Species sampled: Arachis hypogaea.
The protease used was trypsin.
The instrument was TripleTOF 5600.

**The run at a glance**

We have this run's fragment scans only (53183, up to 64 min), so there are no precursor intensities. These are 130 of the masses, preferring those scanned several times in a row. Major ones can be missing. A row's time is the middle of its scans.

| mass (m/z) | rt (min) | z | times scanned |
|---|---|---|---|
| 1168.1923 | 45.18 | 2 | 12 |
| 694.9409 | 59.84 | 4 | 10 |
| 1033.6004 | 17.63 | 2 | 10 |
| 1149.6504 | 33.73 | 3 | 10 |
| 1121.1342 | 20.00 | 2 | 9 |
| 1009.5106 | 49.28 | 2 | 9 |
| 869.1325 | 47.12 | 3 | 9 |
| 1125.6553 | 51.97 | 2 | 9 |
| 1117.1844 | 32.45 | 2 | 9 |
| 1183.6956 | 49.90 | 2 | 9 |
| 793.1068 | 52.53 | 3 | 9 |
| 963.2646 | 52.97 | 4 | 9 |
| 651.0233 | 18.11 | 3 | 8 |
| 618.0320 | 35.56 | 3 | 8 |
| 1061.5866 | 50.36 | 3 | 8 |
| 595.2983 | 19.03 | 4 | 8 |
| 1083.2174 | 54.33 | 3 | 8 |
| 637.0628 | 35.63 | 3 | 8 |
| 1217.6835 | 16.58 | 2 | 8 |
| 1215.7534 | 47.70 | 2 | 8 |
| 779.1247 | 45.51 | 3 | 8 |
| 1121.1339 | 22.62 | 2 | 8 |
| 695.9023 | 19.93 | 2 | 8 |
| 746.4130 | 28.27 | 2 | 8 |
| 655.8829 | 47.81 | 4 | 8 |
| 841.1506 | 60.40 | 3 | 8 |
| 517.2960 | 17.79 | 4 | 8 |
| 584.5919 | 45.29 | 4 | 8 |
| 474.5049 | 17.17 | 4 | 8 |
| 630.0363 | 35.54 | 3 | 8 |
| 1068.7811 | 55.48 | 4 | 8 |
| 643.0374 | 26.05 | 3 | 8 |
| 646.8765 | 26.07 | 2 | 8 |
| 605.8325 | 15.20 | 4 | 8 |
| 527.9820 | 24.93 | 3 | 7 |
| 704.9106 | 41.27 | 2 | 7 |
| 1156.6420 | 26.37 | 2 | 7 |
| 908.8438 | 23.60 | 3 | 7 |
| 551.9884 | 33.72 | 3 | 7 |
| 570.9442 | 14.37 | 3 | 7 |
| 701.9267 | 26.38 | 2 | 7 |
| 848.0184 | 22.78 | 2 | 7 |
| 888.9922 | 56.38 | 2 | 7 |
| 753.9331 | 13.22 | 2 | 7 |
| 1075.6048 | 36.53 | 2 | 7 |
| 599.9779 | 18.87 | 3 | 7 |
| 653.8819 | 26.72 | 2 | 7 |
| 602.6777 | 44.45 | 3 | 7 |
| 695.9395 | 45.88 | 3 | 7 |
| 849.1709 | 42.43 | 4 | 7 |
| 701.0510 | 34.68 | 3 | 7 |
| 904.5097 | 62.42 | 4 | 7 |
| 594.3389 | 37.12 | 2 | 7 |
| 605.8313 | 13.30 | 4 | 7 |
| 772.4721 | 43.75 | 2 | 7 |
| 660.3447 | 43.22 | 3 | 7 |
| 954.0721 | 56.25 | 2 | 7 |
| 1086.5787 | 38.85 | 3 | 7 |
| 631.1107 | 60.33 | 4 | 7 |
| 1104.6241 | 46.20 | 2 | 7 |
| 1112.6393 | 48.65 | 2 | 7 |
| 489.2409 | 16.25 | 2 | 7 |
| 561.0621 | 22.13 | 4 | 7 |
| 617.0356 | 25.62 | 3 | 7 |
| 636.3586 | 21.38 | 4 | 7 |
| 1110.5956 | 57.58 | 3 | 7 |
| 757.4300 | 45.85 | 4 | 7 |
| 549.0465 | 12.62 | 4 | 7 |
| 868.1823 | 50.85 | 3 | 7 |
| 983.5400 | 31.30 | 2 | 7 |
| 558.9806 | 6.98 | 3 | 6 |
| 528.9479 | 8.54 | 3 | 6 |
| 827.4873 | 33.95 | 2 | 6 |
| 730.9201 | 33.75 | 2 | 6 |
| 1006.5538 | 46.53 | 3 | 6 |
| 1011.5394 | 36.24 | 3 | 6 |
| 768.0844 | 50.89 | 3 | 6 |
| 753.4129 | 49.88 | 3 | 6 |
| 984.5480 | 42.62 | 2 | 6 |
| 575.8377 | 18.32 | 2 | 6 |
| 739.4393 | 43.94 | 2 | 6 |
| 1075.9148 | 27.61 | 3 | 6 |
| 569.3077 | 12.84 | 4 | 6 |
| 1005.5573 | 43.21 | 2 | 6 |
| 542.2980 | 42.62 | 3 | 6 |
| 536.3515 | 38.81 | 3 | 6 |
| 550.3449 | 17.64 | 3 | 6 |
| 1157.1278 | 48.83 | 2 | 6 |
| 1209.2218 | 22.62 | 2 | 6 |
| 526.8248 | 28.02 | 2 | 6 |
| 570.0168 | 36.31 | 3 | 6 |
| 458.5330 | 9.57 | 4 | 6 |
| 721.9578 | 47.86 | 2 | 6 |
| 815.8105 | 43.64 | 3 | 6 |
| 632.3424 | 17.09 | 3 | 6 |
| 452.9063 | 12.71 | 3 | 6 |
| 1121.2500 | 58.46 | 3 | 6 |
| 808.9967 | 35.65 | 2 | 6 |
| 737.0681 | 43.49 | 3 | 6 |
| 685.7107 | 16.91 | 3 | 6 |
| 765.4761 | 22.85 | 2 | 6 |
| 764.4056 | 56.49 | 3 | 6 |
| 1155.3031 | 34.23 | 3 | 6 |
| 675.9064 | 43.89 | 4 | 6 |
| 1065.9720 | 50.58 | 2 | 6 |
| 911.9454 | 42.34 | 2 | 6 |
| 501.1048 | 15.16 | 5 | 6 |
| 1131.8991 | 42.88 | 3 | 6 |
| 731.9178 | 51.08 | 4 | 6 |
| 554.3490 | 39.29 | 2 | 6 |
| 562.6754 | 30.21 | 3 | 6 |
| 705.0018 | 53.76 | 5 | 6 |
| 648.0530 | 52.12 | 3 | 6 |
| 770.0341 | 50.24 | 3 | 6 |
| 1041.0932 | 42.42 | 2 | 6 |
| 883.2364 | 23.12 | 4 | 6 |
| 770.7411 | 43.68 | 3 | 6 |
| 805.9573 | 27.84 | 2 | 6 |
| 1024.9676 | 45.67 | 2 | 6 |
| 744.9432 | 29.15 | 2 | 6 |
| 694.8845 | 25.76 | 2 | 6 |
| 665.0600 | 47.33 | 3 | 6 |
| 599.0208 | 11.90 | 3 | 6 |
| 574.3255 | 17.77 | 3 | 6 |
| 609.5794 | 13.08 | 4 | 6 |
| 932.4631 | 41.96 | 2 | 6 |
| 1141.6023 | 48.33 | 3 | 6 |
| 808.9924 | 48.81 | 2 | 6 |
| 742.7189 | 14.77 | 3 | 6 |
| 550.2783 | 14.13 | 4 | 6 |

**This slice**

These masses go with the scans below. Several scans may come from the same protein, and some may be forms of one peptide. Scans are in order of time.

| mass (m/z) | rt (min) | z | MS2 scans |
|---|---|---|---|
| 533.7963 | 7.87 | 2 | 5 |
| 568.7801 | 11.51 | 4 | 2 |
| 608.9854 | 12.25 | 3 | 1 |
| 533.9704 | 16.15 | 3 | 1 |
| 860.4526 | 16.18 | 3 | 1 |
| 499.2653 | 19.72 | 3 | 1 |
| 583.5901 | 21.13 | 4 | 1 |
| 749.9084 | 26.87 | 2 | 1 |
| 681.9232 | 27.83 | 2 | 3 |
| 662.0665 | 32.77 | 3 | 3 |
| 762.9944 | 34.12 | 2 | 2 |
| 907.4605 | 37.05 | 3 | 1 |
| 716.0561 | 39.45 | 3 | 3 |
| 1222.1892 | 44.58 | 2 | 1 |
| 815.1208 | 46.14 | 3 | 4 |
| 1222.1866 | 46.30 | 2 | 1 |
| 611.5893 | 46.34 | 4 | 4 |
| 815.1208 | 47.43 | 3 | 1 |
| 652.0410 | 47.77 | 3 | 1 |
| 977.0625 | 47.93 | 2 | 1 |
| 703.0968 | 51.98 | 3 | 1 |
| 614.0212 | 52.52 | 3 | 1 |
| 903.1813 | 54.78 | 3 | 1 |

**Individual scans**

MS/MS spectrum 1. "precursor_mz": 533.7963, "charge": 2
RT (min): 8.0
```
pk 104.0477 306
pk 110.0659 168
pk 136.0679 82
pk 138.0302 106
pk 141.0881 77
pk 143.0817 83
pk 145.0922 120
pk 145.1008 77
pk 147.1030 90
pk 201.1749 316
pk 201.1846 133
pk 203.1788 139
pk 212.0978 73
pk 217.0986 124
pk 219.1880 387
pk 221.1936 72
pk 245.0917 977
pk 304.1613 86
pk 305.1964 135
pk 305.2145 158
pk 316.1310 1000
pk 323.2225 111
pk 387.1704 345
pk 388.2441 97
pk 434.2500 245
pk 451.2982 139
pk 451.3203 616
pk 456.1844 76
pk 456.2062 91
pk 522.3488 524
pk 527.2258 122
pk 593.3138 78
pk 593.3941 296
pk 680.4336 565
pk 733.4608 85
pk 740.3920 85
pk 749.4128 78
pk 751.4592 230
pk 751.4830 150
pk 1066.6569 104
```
Labelled peaks: {"143.0817": "int AA", "217.0986": "a2", "245.0917": "b2", "305.2145": "tag ion", "316.1310": "b3", "387.1704": "b4", "451.3203": "y1", "456.1844": "b5-H2O", "522.3488": "y2", "527.2258": "b6-H2O", "593.3941": "y3", "680.4336": "y4", "733.4608": "y5-H2O", "751.4592": "y5"}
Ranking:
#1 [Acetyl]-AMAASAAK[iTRAQ8plex] - 99%

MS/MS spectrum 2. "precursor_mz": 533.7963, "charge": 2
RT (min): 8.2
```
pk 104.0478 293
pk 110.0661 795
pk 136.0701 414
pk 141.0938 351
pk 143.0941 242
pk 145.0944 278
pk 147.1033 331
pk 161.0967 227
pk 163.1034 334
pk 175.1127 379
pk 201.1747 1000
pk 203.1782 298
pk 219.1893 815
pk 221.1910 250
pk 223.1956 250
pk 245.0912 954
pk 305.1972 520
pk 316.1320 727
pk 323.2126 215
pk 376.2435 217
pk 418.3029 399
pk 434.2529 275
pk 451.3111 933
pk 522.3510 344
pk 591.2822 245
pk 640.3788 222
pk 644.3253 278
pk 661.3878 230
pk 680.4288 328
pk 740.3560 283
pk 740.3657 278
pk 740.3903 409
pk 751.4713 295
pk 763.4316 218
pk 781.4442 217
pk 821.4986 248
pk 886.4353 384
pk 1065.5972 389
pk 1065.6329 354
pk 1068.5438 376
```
Same precursor as scan 1 and at about the same time. Shared peaks include scan 1's b2, b3, y1, y2, y4 and y5.
Labelled peaks: {"245.0912": "b2", "316.1320": "b3", "451.3111": "y1", "522.3510": "y2", "680.4288": "y4", "751.4713": "y5"}
Ranking:
#1 [Acetyl]-AMAASAAK[iTRAQ8plex] - 99%

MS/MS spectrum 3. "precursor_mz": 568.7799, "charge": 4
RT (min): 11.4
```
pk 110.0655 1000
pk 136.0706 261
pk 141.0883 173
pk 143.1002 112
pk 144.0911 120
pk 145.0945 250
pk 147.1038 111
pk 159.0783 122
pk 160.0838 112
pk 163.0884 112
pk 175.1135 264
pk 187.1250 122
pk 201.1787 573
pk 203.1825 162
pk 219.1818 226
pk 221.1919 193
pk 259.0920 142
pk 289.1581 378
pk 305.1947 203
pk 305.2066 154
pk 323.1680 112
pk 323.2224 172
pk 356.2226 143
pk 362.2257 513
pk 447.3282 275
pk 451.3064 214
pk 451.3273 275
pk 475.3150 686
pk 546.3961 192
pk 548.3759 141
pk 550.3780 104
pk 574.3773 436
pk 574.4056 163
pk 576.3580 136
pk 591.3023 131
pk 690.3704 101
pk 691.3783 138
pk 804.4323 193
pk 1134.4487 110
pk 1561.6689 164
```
Labelled peaks: {"289.1581": "y2", "356.2226": "b4^2", "362.2257": "b1", "447.3282": "a2", "475.3150": "b2", "546.3961": "a3", "574.3773": "b3", "1134.4487": "y9", "1561.6689": "y14"}
Ranking:
#1 [iTRAQ8plex]-GLVHAALGDDDNDDRN[Deamidated]NR - 55%

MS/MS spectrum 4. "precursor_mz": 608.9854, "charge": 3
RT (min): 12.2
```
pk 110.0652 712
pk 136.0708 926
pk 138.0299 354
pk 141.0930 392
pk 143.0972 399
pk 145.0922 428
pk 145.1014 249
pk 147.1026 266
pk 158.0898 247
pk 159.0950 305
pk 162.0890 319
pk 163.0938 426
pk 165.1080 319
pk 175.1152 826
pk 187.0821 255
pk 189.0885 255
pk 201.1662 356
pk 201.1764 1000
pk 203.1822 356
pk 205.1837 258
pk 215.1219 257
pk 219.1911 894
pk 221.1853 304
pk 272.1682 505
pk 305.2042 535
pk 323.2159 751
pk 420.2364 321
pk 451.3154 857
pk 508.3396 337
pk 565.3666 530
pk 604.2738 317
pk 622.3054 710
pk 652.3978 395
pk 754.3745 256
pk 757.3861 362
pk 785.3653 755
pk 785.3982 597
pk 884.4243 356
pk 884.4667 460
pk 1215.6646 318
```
Labelled peaks: {"420.2364": "b1", "451.3154": "y1", "508.3396": "y2", "565.3666": "y3", "622.3054": "b3", "652.3978": "y4", "785.3653": "b4", "884.4243": "b5"}
Ranking:
#1 [iTRAQ8plex]-N[Deamidated]DSYVMSASGGK[iTRAQ8plex] - 99%

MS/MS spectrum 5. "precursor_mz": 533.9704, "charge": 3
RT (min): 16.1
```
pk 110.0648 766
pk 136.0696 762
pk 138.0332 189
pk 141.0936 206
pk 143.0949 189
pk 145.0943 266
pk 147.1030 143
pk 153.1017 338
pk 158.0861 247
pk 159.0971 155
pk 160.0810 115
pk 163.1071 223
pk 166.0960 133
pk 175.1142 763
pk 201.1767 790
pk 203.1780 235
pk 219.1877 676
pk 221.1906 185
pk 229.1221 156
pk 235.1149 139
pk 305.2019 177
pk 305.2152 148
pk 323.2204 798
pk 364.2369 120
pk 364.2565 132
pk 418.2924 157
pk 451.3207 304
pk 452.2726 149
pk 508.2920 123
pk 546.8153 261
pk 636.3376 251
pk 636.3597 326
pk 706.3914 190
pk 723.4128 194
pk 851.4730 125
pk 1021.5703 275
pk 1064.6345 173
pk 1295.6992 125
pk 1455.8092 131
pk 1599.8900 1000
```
Labelled peaks: {"305.2152": "tag ion", "452.2726": "b1", "508.2920": "y4", "546.8153": "b7^2", "636.3376": "y6", "706.3914": "b3-NH3", "723.4128": "b3", "851.4730": "b4", "1021.5703": "b6", "1599.8900": "parent"}
Ranking:
#1 [iTRAQ8plex]-FRDQIGAVYAR - 90%

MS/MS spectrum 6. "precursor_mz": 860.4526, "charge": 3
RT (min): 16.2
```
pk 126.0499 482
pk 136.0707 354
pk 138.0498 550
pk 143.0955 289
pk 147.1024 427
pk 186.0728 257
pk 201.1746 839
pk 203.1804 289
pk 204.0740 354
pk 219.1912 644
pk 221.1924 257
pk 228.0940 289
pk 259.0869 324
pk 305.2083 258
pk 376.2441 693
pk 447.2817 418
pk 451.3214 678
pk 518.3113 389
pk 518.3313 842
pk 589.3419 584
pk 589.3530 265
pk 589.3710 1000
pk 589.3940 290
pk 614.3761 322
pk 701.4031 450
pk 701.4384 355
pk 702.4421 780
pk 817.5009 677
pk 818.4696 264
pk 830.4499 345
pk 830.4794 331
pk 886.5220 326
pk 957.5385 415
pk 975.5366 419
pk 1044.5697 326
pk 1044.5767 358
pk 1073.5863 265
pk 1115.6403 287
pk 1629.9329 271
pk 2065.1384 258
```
Labelled peaks: {"305.2083": "tag ion", "376.2441": "b1", "447.2817": "b2", "451.3214": "y1", "518.3313": "b3", "589.3530": "b4", "614.3761": "y2", "701.4031": "y3", "702.4421": "b5", "830.4499": "y4", "957.5385": "b8-H2O", "975.5366": "b8", "1044.5697": "b9-H2O"}
Ranking:
#1 [iTRAQ8plex]-AAAALDSASASSEANQESYK[iTRAQ8plex] - 99%

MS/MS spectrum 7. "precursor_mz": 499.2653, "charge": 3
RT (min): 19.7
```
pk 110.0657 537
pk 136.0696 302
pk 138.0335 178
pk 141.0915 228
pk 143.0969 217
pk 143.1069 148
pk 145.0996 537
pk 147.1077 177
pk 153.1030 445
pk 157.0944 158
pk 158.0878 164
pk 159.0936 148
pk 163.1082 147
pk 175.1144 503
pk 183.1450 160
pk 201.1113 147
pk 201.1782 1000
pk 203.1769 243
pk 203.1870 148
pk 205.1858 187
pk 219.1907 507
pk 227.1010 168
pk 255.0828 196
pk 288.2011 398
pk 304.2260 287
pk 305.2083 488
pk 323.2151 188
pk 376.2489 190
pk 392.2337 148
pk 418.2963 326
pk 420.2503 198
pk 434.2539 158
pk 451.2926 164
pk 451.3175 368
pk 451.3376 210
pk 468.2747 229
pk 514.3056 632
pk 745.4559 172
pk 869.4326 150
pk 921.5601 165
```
Labelled peaks: {"288.2011": "y2", "468.2747": "b1", "514.3056": "y4"}
Ranking:
#1 [iTRAQ8plex]-YGGDDGLPELR - 90%

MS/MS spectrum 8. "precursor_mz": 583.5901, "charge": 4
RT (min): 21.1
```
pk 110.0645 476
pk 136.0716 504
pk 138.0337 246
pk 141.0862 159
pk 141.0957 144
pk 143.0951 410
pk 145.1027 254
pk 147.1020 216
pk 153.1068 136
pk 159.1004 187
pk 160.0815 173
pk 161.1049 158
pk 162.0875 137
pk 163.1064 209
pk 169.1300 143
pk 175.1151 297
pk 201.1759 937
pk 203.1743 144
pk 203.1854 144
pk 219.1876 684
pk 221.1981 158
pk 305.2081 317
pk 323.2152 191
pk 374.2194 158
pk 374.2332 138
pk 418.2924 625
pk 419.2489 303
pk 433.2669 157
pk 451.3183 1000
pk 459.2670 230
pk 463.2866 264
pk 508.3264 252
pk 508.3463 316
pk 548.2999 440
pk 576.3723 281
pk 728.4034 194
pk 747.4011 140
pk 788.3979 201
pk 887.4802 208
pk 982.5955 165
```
Labelled peaks: {"418.2924": "b1", "451.3183": "y1", "508.3463": "y2", "982.5955": "b7"}
Ranking:
#1 [iTRAQ8plex]-ISIIGGHVTAASESPVGK[iTRAQ8plex] - 60%

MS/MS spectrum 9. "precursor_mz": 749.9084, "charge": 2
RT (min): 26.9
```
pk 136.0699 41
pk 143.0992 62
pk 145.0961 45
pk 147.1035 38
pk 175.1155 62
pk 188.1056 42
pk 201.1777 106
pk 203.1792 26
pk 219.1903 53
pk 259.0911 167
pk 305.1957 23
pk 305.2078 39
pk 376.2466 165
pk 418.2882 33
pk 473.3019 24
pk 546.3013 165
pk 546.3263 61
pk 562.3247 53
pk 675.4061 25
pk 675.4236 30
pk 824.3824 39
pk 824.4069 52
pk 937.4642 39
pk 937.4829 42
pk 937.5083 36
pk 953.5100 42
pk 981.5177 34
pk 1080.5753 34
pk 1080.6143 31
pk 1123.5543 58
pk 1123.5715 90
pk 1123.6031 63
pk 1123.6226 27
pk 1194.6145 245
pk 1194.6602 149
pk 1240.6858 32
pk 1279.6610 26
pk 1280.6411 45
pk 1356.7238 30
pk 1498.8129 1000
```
Labelled peaks: {"175.1155": "y1", "305.2078": "tag ion", "376.2466": "b1", "546.3013": "y5", "562.3247": "b2", "675.4061": "b3", "824.3824": "y7", "937.4829": "y8", "953.5100": "b5", "1123.5543": "y9"}
Ranking:
#1 [iTRAQ8plex]-AWLYDNLGSR - 99%

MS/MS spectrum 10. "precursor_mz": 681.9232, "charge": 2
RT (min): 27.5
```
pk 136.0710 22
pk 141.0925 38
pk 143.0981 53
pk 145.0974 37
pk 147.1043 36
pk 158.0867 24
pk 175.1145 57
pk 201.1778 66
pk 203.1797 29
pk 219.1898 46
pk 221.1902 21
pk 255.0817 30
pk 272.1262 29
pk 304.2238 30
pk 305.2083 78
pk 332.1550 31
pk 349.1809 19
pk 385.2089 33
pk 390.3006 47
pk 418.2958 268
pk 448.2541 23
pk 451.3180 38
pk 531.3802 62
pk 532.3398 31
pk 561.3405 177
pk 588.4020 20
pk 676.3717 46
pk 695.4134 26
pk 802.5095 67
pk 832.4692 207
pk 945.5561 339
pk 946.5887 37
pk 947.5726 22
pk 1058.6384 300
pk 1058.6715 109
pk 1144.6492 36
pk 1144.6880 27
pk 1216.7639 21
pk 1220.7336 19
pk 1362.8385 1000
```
Labelled peaks: {"272.1262": "int GVD", "332.1550": "y3-NH3", "349.1809": "y3", "385.2089": "int IGVD", "390.3006": "a1", "418.2958": "b1", "448.2541": "y4", "531.3802": "b2", "561.3405": "y5", "588.4020": "b3", "676.3717": "y6", "802.5095": "b5", "1362.8385": "parent"}
Ranking:
#1 [iTRAQ8plex]-IIGVDLVSSR - 99%

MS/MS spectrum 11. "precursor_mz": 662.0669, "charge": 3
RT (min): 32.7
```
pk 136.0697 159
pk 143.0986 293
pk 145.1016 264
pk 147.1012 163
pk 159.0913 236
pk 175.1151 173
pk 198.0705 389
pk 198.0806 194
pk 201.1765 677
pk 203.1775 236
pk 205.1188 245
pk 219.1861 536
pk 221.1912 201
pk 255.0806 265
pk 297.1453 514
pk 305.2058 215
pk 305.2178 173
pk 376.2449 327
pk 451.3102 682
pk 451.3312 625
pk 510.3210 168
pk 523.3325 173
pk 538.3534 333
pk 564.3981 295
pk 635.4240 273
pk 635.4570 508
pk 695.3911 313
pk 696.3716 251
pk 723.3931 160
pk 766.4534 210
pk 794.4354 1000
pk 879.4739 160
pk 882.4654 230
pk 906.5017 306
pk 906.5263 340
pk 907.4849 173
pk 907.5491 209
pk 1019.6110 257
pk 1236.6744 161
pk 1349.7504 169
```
Labelled peaks: {"376.2449": "b1", "451.3102": "y1", "564.3981": "y2", "794.4354": "b5", "1236.6744": "b9", "1349.7504": "b10"}
Ranking:
#1 [iTRAQ8plex]-AFDGVLQSNIALK[iTRAQ8plex] - 99%

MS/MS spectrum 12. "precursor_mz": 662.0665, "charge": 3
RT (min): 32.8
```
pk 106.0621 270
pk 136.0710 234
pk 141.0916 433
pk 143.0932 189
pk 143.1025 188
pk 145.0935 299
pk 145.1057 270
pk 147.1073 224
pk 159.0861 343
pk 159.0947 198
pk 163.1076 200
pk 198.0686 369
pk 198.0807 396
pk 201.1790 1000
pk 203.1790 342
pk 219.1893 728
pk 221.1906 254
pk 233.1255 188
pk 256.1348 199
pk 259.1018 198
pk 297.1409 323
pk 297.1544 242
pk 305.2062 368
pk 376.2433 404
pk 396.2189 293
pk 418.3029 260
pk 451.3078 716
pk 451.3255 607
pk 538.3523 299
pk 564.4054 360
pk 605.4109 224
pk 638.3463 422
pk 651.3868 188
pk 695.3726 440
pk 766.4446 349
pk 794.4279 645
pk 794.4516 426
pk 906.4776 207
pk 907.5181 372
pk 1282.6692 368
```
Same precursor as scan 11 and at about the same time. The peaks in common include scan 11's b1, b5 and y2.
Labelled peaks: {"376.2433": "b1", "451.3255": "y1", "564.4054": "y2", "638.3463": "b3", "695.3726": "b4", "766.4446": "a5", "794.4279": "b5", "907.5181": "b6"}
Ranking:
#1 [iTRAQ8plex]-AFDGVLQSNIALK[iTRAQ8plex] - 99%

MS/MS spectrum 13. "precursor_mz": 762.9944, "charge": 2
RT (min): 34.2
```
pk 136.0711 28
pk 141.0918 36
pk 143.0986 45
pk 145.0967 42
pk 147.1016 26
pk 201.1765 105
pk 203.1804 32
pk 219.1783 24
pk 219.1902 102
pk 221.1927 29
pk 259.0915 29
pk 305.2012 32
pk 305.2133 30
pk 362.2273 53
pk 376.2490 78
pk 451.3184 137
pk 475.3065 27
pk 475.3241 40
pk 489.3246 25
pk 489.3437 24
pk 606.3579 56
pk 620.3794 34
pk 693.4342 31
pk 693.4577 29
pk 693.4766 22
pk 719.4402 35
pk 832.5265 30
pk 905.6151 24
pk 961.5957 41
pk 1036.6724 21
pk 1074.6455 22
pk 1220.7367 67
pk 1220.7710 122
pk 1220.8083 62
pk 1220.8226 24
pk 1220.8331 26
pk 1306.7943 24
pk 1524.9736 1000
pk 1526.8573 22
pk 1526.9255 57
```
Labelled peaks: {"305.2133": "tag ion", "376.2490": "b1", "451.3184": "y1", "489.3246": "b2", "620.3794": "b3", "693.4342": "y3", "832.5265": "b5", "905.6151": "y5", "1074.6455": "b7"}
Ranking:
#1 [iTRAQ8plex]-AIMLVELK[iTRAQ8plex] - 55%
#2 [iTRAQ8plex]-GIMLIELK[iTRAQ8plex] - 15%
The evidence is split between these peptides.

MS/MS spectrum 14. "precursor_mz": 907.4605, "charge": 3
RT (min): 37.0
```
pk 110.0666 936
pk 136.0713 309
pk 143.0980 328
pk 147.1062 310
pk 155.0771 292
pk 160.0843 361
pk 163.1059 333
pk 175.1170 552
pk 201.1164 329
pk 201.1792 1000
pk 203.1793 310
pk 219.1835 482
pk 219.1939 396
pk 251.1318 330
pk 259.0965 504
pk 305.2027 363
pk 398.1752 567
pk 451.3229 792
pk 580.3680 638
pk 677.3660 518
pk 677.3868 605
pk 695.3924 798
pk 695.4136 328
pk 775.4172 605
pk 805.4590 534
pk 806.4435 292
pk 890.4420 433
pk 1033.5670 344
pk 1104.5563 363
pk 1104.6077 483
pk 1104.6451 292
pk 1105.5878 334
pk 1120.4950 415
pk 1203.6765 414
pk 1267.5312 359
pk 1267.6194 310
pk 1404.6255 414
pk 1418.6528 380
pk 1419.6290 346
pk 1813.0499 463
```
Labelled peaks: {"175.1170": "y1", "677.3868": "b4", "775.4172": "y6", "805.4590": "b5", "890.4420": "y7", "1033.5670": "b7", "1104.6077": "b8", "1120.4950": "y9", "1203.6765": "b9", "1404.6255": "y11"}
Ranking:
#1 [iTRAQ8plex]-GSIDQVEAVIHFDDDTEELQR - 90%

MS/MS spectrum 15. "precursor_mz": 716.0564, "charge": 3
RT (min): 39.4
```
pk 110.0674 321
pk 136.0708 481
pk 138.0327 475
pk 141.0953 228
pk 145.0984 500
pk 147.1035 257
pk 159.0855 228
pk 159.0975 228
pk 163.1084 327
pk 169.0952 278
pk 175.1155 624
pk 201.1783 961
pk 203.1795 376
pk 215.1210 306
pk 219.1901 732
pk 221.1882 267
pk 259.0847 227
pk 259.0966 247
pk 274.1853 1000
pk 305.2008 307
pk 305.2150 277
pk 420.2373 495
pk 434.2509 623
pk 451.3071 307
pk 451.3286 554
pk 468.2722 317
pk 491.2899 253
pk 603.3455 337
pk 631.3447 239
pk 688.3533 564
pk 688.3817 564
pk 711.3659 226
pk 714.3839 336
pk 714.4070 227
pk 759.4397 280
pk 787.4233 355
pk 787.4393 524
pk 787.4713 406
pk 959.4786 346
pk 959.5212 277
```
Labelled peaks: {"175.1155": "y1", "274.1853": "y2", "468.2722": "b1", "603.3455": "a2", "631.3447": "b2", "688.3533": "b3", "714.3839": "y6", "787.4233": "b4", "959.4786": "y9"}
Ranking:
#1 [iTRAQ8plex]-YYGVIMGVGTSPDLDVR - 99%

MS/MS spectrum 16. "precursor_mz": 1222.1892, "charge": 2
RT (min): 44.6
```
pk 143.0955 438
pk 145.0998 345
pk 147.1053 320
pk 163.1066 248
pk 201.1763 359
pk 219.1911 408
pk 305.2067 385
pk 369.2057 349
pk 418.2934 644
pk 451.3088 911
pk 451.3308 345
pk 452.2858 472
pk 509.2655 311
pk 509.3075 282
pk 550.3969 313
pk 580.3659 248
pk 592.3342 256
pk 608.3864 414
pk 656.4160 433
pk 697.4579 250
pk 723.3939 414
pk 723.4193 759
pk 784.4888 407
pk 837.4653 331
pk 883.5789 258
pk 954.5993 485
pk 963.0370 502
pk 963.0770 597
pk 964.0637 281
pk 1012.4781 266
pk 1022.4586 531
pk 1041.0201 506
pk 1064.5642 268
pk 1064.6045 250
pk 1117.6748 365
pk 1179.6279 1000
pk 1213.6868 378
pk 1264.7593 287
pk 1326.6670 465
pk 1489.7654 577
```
Labelled peaks: {"452.2858": "b1", "509.3075": "b2", "550.3969": "y2", "580.3659": "a3", "608.3864": "b3", "697.4579": "y3", "723.3939": "b4", "784.4888": "y4", "954.5993": "y6", "1064.5642": "b7", "1117.6748": "y7", "1326.6670": "b9"}
Ranking:
#1 [iTRAQ8plex]-FGVDNQVDFYAVSFVK[iTRAQ8plex] - 99%

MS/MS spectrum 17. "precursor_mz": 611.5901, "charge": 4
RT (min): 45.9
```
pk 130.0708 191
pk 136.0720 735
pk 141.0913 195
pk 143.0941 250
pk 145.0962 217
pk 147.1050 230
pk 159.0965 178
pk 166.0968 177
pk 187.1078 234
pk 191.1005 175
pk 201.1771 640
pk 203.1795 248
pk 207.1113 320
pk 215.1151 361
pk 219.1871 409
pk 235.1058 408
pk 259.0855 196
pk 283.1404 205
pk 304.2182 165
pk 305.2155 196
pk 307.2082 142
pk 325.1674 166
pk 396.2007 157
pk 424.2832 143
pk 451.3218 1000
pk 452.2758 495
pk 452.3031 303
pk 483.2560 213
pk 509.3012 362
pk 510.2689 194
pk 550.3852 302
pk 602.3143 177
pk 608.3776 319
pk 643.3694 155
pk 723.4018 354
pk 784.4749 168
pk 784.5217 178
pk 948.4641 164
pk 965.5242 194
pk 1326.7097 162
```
The same neutral mass as scan 16, in a different charge state. Shared peaks include scan 16's b1, b2, b3, b4, y2 and y4.
Labelled peaks: {"424.2832": "a1", "451.3218": "y1", "452.2758": "b1", "509.3012": "b2", "550.3852": "y2", "608.3776": "b3", "723.4018": "b4", "784.4749": "y4", "948.4641": "b6-NH3"}
Ranking:
#1 [iTRAQ8plex]-FGVDNQVDFYAVSFVK[iTRAQ8plex] - 90%

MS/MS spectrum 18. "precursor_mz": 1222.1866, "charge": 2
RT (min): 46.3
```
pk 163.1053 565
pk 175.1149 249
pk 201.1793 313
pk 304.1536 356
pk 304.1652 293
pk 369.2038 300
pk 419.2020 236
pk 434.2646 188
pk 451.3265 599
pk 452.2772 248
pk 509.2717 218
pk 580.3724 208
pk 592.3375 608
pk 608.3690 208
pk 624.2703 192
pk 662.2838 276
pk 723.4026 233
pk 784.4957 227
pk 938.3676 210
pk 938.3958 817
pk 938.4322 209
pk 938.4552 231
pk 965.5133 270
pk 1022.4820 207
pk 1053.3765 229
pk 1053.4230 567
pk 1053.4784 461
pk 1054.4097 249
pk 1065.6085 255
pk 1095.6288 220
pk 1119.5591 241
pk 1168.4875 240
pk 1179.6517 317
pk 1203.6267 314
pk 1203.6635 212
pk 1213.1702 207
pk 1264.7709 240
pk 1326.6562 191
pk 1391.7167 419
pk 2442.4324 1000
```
Same precursor as scan 16, but 2 min later. The peaks in common include scan 16's b1, b4, b9 and y4.
Labelled peaks: {"451.3265": "y1", "452.2772": "b1", "580.3724": "a3", "608.3690": "b3", "723.4026": "b4", "784.4957": "y4", "965.5133": "b6", "1213.1702": "parent-H2O^2", "1326.6562": "b9"}
Ranking:
#1 [iTRAQ8plex]-FGVDNQVDFYAVSFVK[iTRAQ8plex] - 90%

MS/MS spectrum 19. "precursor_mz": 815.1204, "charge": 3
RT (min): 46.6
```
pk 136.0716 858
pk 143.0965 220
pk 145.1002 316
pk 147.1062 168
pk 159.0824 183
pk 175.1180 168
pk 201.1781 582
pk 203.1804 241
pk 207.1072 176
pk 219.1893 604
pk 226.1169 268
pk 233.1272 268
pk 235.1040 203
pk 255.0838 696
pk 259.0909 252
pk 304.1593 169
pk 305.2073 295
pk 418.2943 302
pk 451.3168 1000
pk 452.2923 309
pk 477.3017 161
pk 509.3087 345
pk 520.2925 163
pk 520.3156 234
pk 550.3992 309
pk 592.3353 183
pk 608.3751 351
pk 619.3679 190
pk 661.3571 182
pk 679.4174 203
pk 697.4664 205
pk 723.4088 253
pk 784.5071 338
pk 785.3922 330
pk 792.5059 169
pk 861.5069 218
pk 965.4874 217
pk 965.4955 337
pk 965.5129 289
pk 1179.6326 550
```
The same neutral mass as scan 17, at another charge. The peaks in common include scan 17's b2, b3, b4, y1 and y2.
Labelled peaks: {"451.3168": "y1", "452.2923": "b1", "509.3087": "b2", "550.3992": "y2", "608.3751": "b3", "697.4664": "y3", "723.4088": "b4", "784.5071": "y4", "965.4955": "b6"}
Ranking:
#1 [iTRAQ8plex]-FGVDNQVDFYAVSFVK[iTRAQ8plex] - 90%

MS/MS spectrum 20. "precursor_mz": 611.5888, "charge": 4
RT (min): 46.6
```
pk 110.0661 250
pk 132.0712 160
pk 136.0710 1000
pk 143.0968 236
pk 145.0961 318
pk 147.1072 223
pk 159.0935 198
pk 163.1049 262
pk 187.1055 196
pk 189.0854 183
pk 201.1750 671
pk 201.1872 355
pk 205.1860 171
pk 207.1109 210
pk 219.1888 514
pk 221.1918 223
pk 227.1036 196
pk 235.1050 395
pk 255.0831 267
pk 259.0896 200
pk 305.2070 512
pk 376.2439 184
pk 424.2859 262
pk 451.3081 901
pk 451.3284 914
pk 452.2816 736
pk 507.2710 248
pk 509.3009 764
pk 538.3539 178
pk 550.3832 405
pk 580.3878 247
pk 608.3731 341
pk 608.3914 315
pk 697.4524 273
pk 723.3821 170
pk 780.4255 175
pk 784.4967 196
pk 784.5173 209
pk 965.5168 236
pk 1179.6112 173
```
The same precursor as scan 17. Shared peaks include that scan's b1, b2, b3 and y2.
Labelled peaks: {"424.2859": "a1", "452.2816": "b1", "509.3009": "b2", "550.3832": "y2", "608.3731": "b3", "697.4524": "y3", "784.4967": "y4", "965.5168": "b6", "1179.6112": "b8"}
Ranking:
#1 [iTRAQ8plex]-FGVDNQVDFYAVSFVK[iTRAQ8plex] - 99%

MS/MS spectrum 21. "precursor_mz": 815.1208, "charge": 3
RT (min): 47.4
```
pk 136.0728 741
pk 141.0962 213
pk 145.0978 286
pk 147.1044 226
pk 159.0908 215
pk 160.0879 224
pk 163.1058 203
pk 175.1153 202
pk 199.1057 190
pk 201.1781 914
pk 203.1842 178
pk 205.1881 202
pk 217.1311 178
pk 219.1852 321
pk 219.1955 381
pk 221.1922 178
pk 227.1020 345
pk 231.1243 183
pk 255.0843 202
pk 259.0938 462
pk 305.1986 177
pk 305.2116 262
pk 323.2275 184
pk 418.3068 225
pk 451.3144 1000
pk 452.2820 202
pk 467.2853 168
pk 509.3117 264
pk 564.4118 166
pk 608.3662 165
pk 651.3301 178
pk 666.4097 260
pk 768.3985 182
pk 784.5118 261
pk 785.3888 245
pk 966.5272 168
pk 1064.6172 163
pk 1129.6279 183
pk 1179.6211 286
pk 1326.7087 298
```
Same precursor as scan 19. The peaks in common include that scan's b1, b2, b3 and y1.
Labelled peaks: {"136.0728": "Y immonium", "305.2116": "tag ion", "451.3144": "y1", "452.2820": "b1", "509.3117": "b2", "608.3662": "b3"}
Ranking:
#1 [iTRAQ8plex]-FGVDNQVDFYAVSFVK[iTRAQ8plex] - 90%

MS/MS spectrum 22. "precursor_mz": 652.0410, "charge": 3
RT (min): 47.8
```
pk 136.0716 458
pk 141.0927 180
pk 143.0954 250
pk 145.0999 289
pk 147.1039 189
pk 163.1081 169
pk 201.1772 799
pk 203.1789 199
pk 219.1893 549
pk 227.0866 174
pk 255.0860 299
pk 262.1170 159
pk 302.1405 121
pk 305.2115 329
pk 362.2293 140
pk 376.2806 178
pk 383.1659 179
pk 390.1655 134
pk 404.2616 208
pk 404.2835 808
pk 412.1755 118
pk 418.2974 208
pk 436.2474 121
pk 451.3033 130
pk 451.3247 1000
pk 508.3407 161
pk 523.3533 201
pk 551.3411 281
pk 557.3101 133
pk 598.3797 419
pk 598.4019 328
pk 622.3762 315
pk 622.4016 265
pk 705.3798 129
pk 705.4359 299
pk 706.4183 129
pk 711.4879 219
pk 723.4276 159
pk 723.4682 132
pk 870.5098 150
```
Labelled peaks: {"305.2115": "tag ion", "376.2806": "a1", "404.2835": "b1", "451.3247": "y1", "523.3533": "a2", "551.3411": "b2", "598.3797": "y2", "622.3762": "b3", "705.4359": "b4-H2O", "723.4276": "b4", "870.5098": "b5"}
Ranking:
#1 [iTRAQ8plex]-VFATFNEELFK[iTRAQ8plex] picked at isotope +1 - 55%
#2 [iTRAQ8plex]-VFATFN[Deamidated]EELFK[iTRAQ8plex] - 35%
Deamidation and a 13C precursor both add about 1 Da.

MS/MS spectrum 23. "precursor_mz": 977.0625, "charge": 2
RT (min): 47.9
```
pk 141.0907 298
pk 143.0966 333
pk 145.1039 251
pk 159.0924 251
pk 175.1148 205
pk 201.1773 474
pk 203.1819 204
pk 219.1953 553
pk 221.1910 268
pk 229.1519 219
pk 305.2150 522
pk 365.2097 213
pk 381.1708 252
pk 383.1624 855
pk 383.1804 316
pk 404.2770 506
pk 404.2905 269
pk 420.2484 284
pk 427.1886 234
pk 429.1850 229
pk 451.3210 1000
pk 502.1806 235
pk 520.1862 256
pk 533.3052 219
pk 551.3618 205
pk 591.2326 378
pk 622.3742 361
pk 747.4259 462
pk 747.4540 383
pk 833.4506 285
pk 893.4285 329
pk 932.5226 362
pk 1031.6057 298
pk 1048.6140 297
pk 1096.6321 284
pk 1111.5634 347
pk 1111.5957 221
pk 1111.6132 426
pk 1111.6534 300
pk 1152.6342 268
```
Labelled peaks: {"305.2150": "tag ion", "404.2770": "b1", "451.3210": "y1", "533.3052": "y6-H2O^2", "622.3742": "b3"}
Ranking:
#1 [iTRAQ8plex]-VFATFNEELFK[iTRAQ8plex] - 90%

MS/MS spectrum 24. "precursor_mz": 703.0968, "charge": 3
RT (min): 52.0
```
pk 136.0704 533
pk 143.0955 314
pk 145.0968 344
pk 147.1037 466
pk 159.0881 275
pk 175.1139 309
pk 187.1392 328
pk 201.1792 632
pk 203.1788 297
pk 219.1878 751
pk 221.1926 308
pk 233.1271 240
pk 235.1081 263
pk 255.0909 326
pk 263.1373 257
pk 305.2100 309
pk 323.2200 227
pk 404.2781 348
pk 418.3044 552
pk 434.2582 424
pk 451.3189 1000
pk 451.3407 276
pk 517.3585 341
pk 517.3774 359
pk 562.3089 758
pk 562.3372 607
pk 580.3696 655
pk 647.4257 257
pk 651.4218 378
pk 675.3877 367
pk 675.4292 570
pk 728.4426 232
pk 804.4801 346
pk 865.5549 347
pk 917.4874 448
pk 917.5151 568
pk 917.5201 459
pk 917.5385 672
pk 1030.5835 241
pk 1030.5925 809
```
Labelled peaks: {"305.2100": "tag ion", "434.2582": "b1", "451.3189": "y1", "562.3089": "b3", "580.3696": "y2", "675.3877": "b4", "917.4874": "b6", "1030.5835": "b7"}
Ranking:
#1 [iTRAQ8plex]-EAGLQNLVLTLAEK[iTRAQ8plex] - 99%

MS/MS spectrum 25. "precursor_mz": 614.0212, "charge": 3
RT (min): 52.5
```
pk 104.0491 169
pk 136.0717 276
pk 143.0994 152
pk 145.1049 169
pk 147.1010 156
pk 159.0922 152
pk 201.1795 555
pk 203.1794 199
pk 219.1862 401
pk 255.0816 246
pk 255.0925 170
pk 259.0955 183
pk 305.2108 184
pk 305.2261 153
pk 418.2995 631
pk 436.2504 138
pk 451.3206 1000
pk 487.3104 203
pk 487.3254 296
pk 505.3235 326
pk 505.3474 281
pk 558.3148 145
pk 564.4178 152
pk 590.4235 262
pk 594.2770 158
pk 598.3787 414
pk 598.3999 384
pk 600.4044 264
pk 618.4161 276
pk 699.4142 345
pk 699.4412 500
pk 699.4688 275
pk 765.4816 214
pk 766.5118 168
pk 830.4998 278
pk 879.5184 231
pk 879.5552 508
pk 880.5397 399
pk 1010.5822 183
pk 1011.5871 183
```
Labelled peaks: {"418.2995": "b1", "451.3206": "y1", "487.3254": "b2-H2O", "505.3235": "b2", "590.4235": "a3", "598.3787": "y2", "600.4044": "b3-H2O", "618.4161": "b3", "699.4412": "y3", "765.4816": "b4", "879.5184": "b5", "1010.5822": "b6", "1011.5871": "b6+i"}
Ranking:
#1 [iTRAQ8plex]-ISLFNMMTFK[iTRAQ8plex] - 99%

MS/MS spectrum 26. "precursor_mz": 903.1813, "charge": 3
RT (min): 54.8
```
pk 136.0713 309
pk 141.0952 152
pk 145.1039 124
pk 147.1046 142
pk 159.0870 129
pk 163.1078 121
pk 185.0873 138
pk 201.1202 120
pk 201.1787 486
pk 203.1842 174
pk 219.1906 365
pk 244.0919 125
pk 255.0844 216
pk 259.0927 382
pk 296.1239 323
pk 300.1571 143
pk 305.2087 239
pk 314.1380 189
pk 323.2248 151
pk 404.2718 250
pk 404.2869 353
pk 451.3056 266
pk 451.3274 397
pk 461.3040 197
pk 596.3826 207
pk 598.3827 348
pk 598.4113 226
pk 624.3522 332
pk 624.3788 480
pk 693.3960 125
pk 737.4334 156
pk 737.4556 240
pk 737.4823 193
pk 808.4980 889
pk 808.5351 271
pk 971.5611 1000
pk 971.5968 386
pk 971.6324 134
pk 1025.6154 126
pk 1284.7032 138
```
Labelled peaks: {"300.1571": "int EGL", "314.1380": "int PSE", "404.2869": "b1", "451.3274": "y1", "461.3040": "b2", "596.3826": "a3", "598.3827": "y2", "624.3788": "b3", "737.4556": "b4", "808.4980": "b5", "971.5611": "b6", "1025.6154": "y6", "1284.7032": "b9"}
Ranking:
#1 [iTRAQ8plex]-VGYIAYPSEVEGLADQLFK[iTRAQ8plex] - 90%

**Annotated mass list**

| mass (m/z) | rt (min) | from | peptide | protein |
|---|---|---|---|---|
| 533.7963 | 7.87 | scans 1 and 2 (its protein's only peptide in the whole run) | [Acetyl]-AMAASAAK[iTRAQ8plex] | Cinnamoyl-CoA reductase (A0A6B9V3N5) (rests on one peptide) |
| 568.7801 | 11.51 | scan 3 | [iTRAQ8plex]-GLVHAALGDDDNDDRN[Deamidated]NR (uncertain) | EndoU domain-containing protein (A0A445ESH5), if the peptide is right |
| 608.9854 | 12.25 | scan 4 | [iTRAQ8plex]-N[Deamidated]DSYVMSASGGK[iTRAQ8plex] | CTLH domain-containing protein (A0A445E9T9) |
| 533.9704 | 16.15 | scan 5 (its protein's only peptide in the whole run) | [iTRAQ8plex]-FRDQIGAVYAR | Basic secretory protease (A0A444XWF7) (rests on one peptide) |
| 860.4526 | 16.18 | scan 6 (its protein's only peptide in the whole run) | [iTRAQ8plex]-AAAALDSASASSEANQESYK[iTRAQ8plex] | Filament-like plant protein (A0A444YGD4) (rests on one peptide) |
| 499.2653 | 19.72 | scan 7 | [iTRAQ8plex]-YGGDDGLPELR | Aminotransferase class I/classII large domain-containing protein (A0A445BQ95) |
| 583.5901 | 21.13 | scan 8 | [iTRAQ8plex]-ISIIGGHVTAASESPVGK[iTRAQ8plex] (uncertain) | Uncharacterized protein (A0A445BNG5), if the peptide is right |
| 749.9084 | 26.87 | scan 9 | [iTRAQ8plex]-AWLYDNLGSR | CTLH domain-containing protein (A0A445E9T9) |
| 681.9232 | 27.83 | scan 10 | [iTRAQ8plex]-IIGVDLVSSR | Alcohol dehydrogenase 1 (A0A445BSX5) |
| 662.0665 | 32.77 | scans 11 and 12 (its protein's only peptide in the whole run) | [iTRAQ8plex]-AFDGVLQSNIALK[iTRAQ8plex] | Protein NLRC3 (A0A444Z6G1) (rests on one peptide) |
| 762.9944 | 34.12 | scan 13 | [iTRAQ8plex]-AIMLVELK[iTRAQ8plex] (uncertain) | CTLH domain-containing protein (A0A445E9T9), if the peptide is right |
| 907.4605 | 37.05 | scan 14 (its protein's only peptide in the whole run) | [iTRAQ8plex]-GSIDQVEAVIHFDDDTEELQR | COP9 signalosome complex subunit 4 (A0A444Z4W5) (rests on one peptide) |
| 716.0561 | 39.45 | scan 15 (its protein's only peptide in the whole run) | [iTRAQ8plex]-YYGVIMGVGTSPDLDVR | J domain-containing protein (A0A445DKF5) (rests on one peptide) |
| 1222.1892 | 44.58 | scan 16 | [iTRAQ8plex]-FGVDNQVDFYAVSFVK[iTRAQ8plex] | Pyruvate kinase (A0A6B9VHT6) |
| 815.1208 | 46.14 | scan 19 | [iTRAQ8plex]-FGVDNQVDFYAVSFVK[iTRAQ8plex] | Pyruvate kinase (A0A6B9VHT6) |
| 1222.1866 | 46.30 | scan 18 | [iTRAQ8plex]-FGVDNQVDFYAVSFVK[iTRAQ8plex] | Pyruvate kinase (A0A6B9VHT6) |
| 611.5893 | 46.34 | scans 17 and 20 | [iTRAQ8plex]-FGVDNQVDFYAVSFVK[iTRAQ8plex] | Pyruvate kinase (A0A6B9VHT6) |
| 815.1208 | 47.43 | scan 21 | [iTRAQ8plex]-FGVDNQVDFYAVSFVK[iTRAQ8plex] | Pyruvate kinase (A0A6B9VHT6) |
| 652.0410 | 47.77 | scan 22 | [iTRAQ8plex]-VFATFNEELFK[iTRAQ8plex] picked at isotope +1 (uncertain) | CTLH domain-containing protein (A0A445E9T9) |
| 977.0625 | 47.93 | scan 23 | [iTRAQ8plex]-VFATFNEELFK[iTRAQ8plex] | CTLH domain-containing protein (A0A445E9T9) |
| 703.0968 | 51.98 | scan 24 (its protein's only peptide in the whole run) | [iTRAQ8plex]-EAGLQNLVLTLAEK[iTRAQ8plex] | MAR-binding filament-like protein (A0A445BQ74) (rests on one peptide) |
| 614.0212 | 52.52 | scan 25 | [iTRAQ8plex]-ISLFNMMTFK[iTRAQ8plex] | CTLH domain-containing protein (A0A445E9T9) |
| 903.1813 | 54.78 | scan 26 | [iTRAQ8plex]-VGYIAYPSEVEGLADQLFK[iTRAQ8plex] | Aminotransferase class I/classII large domain-containing protein (A0A445BQ95) |

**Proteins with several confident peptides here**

- Scans 4, 9, 22, 23 and 25: 4 peptides of CTLH domain-containing protein (Ahy_A02g006296, A0A445E9T9). These scans cover residues 217-227, 653-662 and 969-990 of its 1252 residues. Scan 13 may belong here too.
- Scans 7 and 26: 2 peptides of Aminotransferase class I/classII large domain-containing protein (Ahy_A09g046612, A0A445BQ95). These scans cover residues 64-74 and 242-260 of its 398 residues.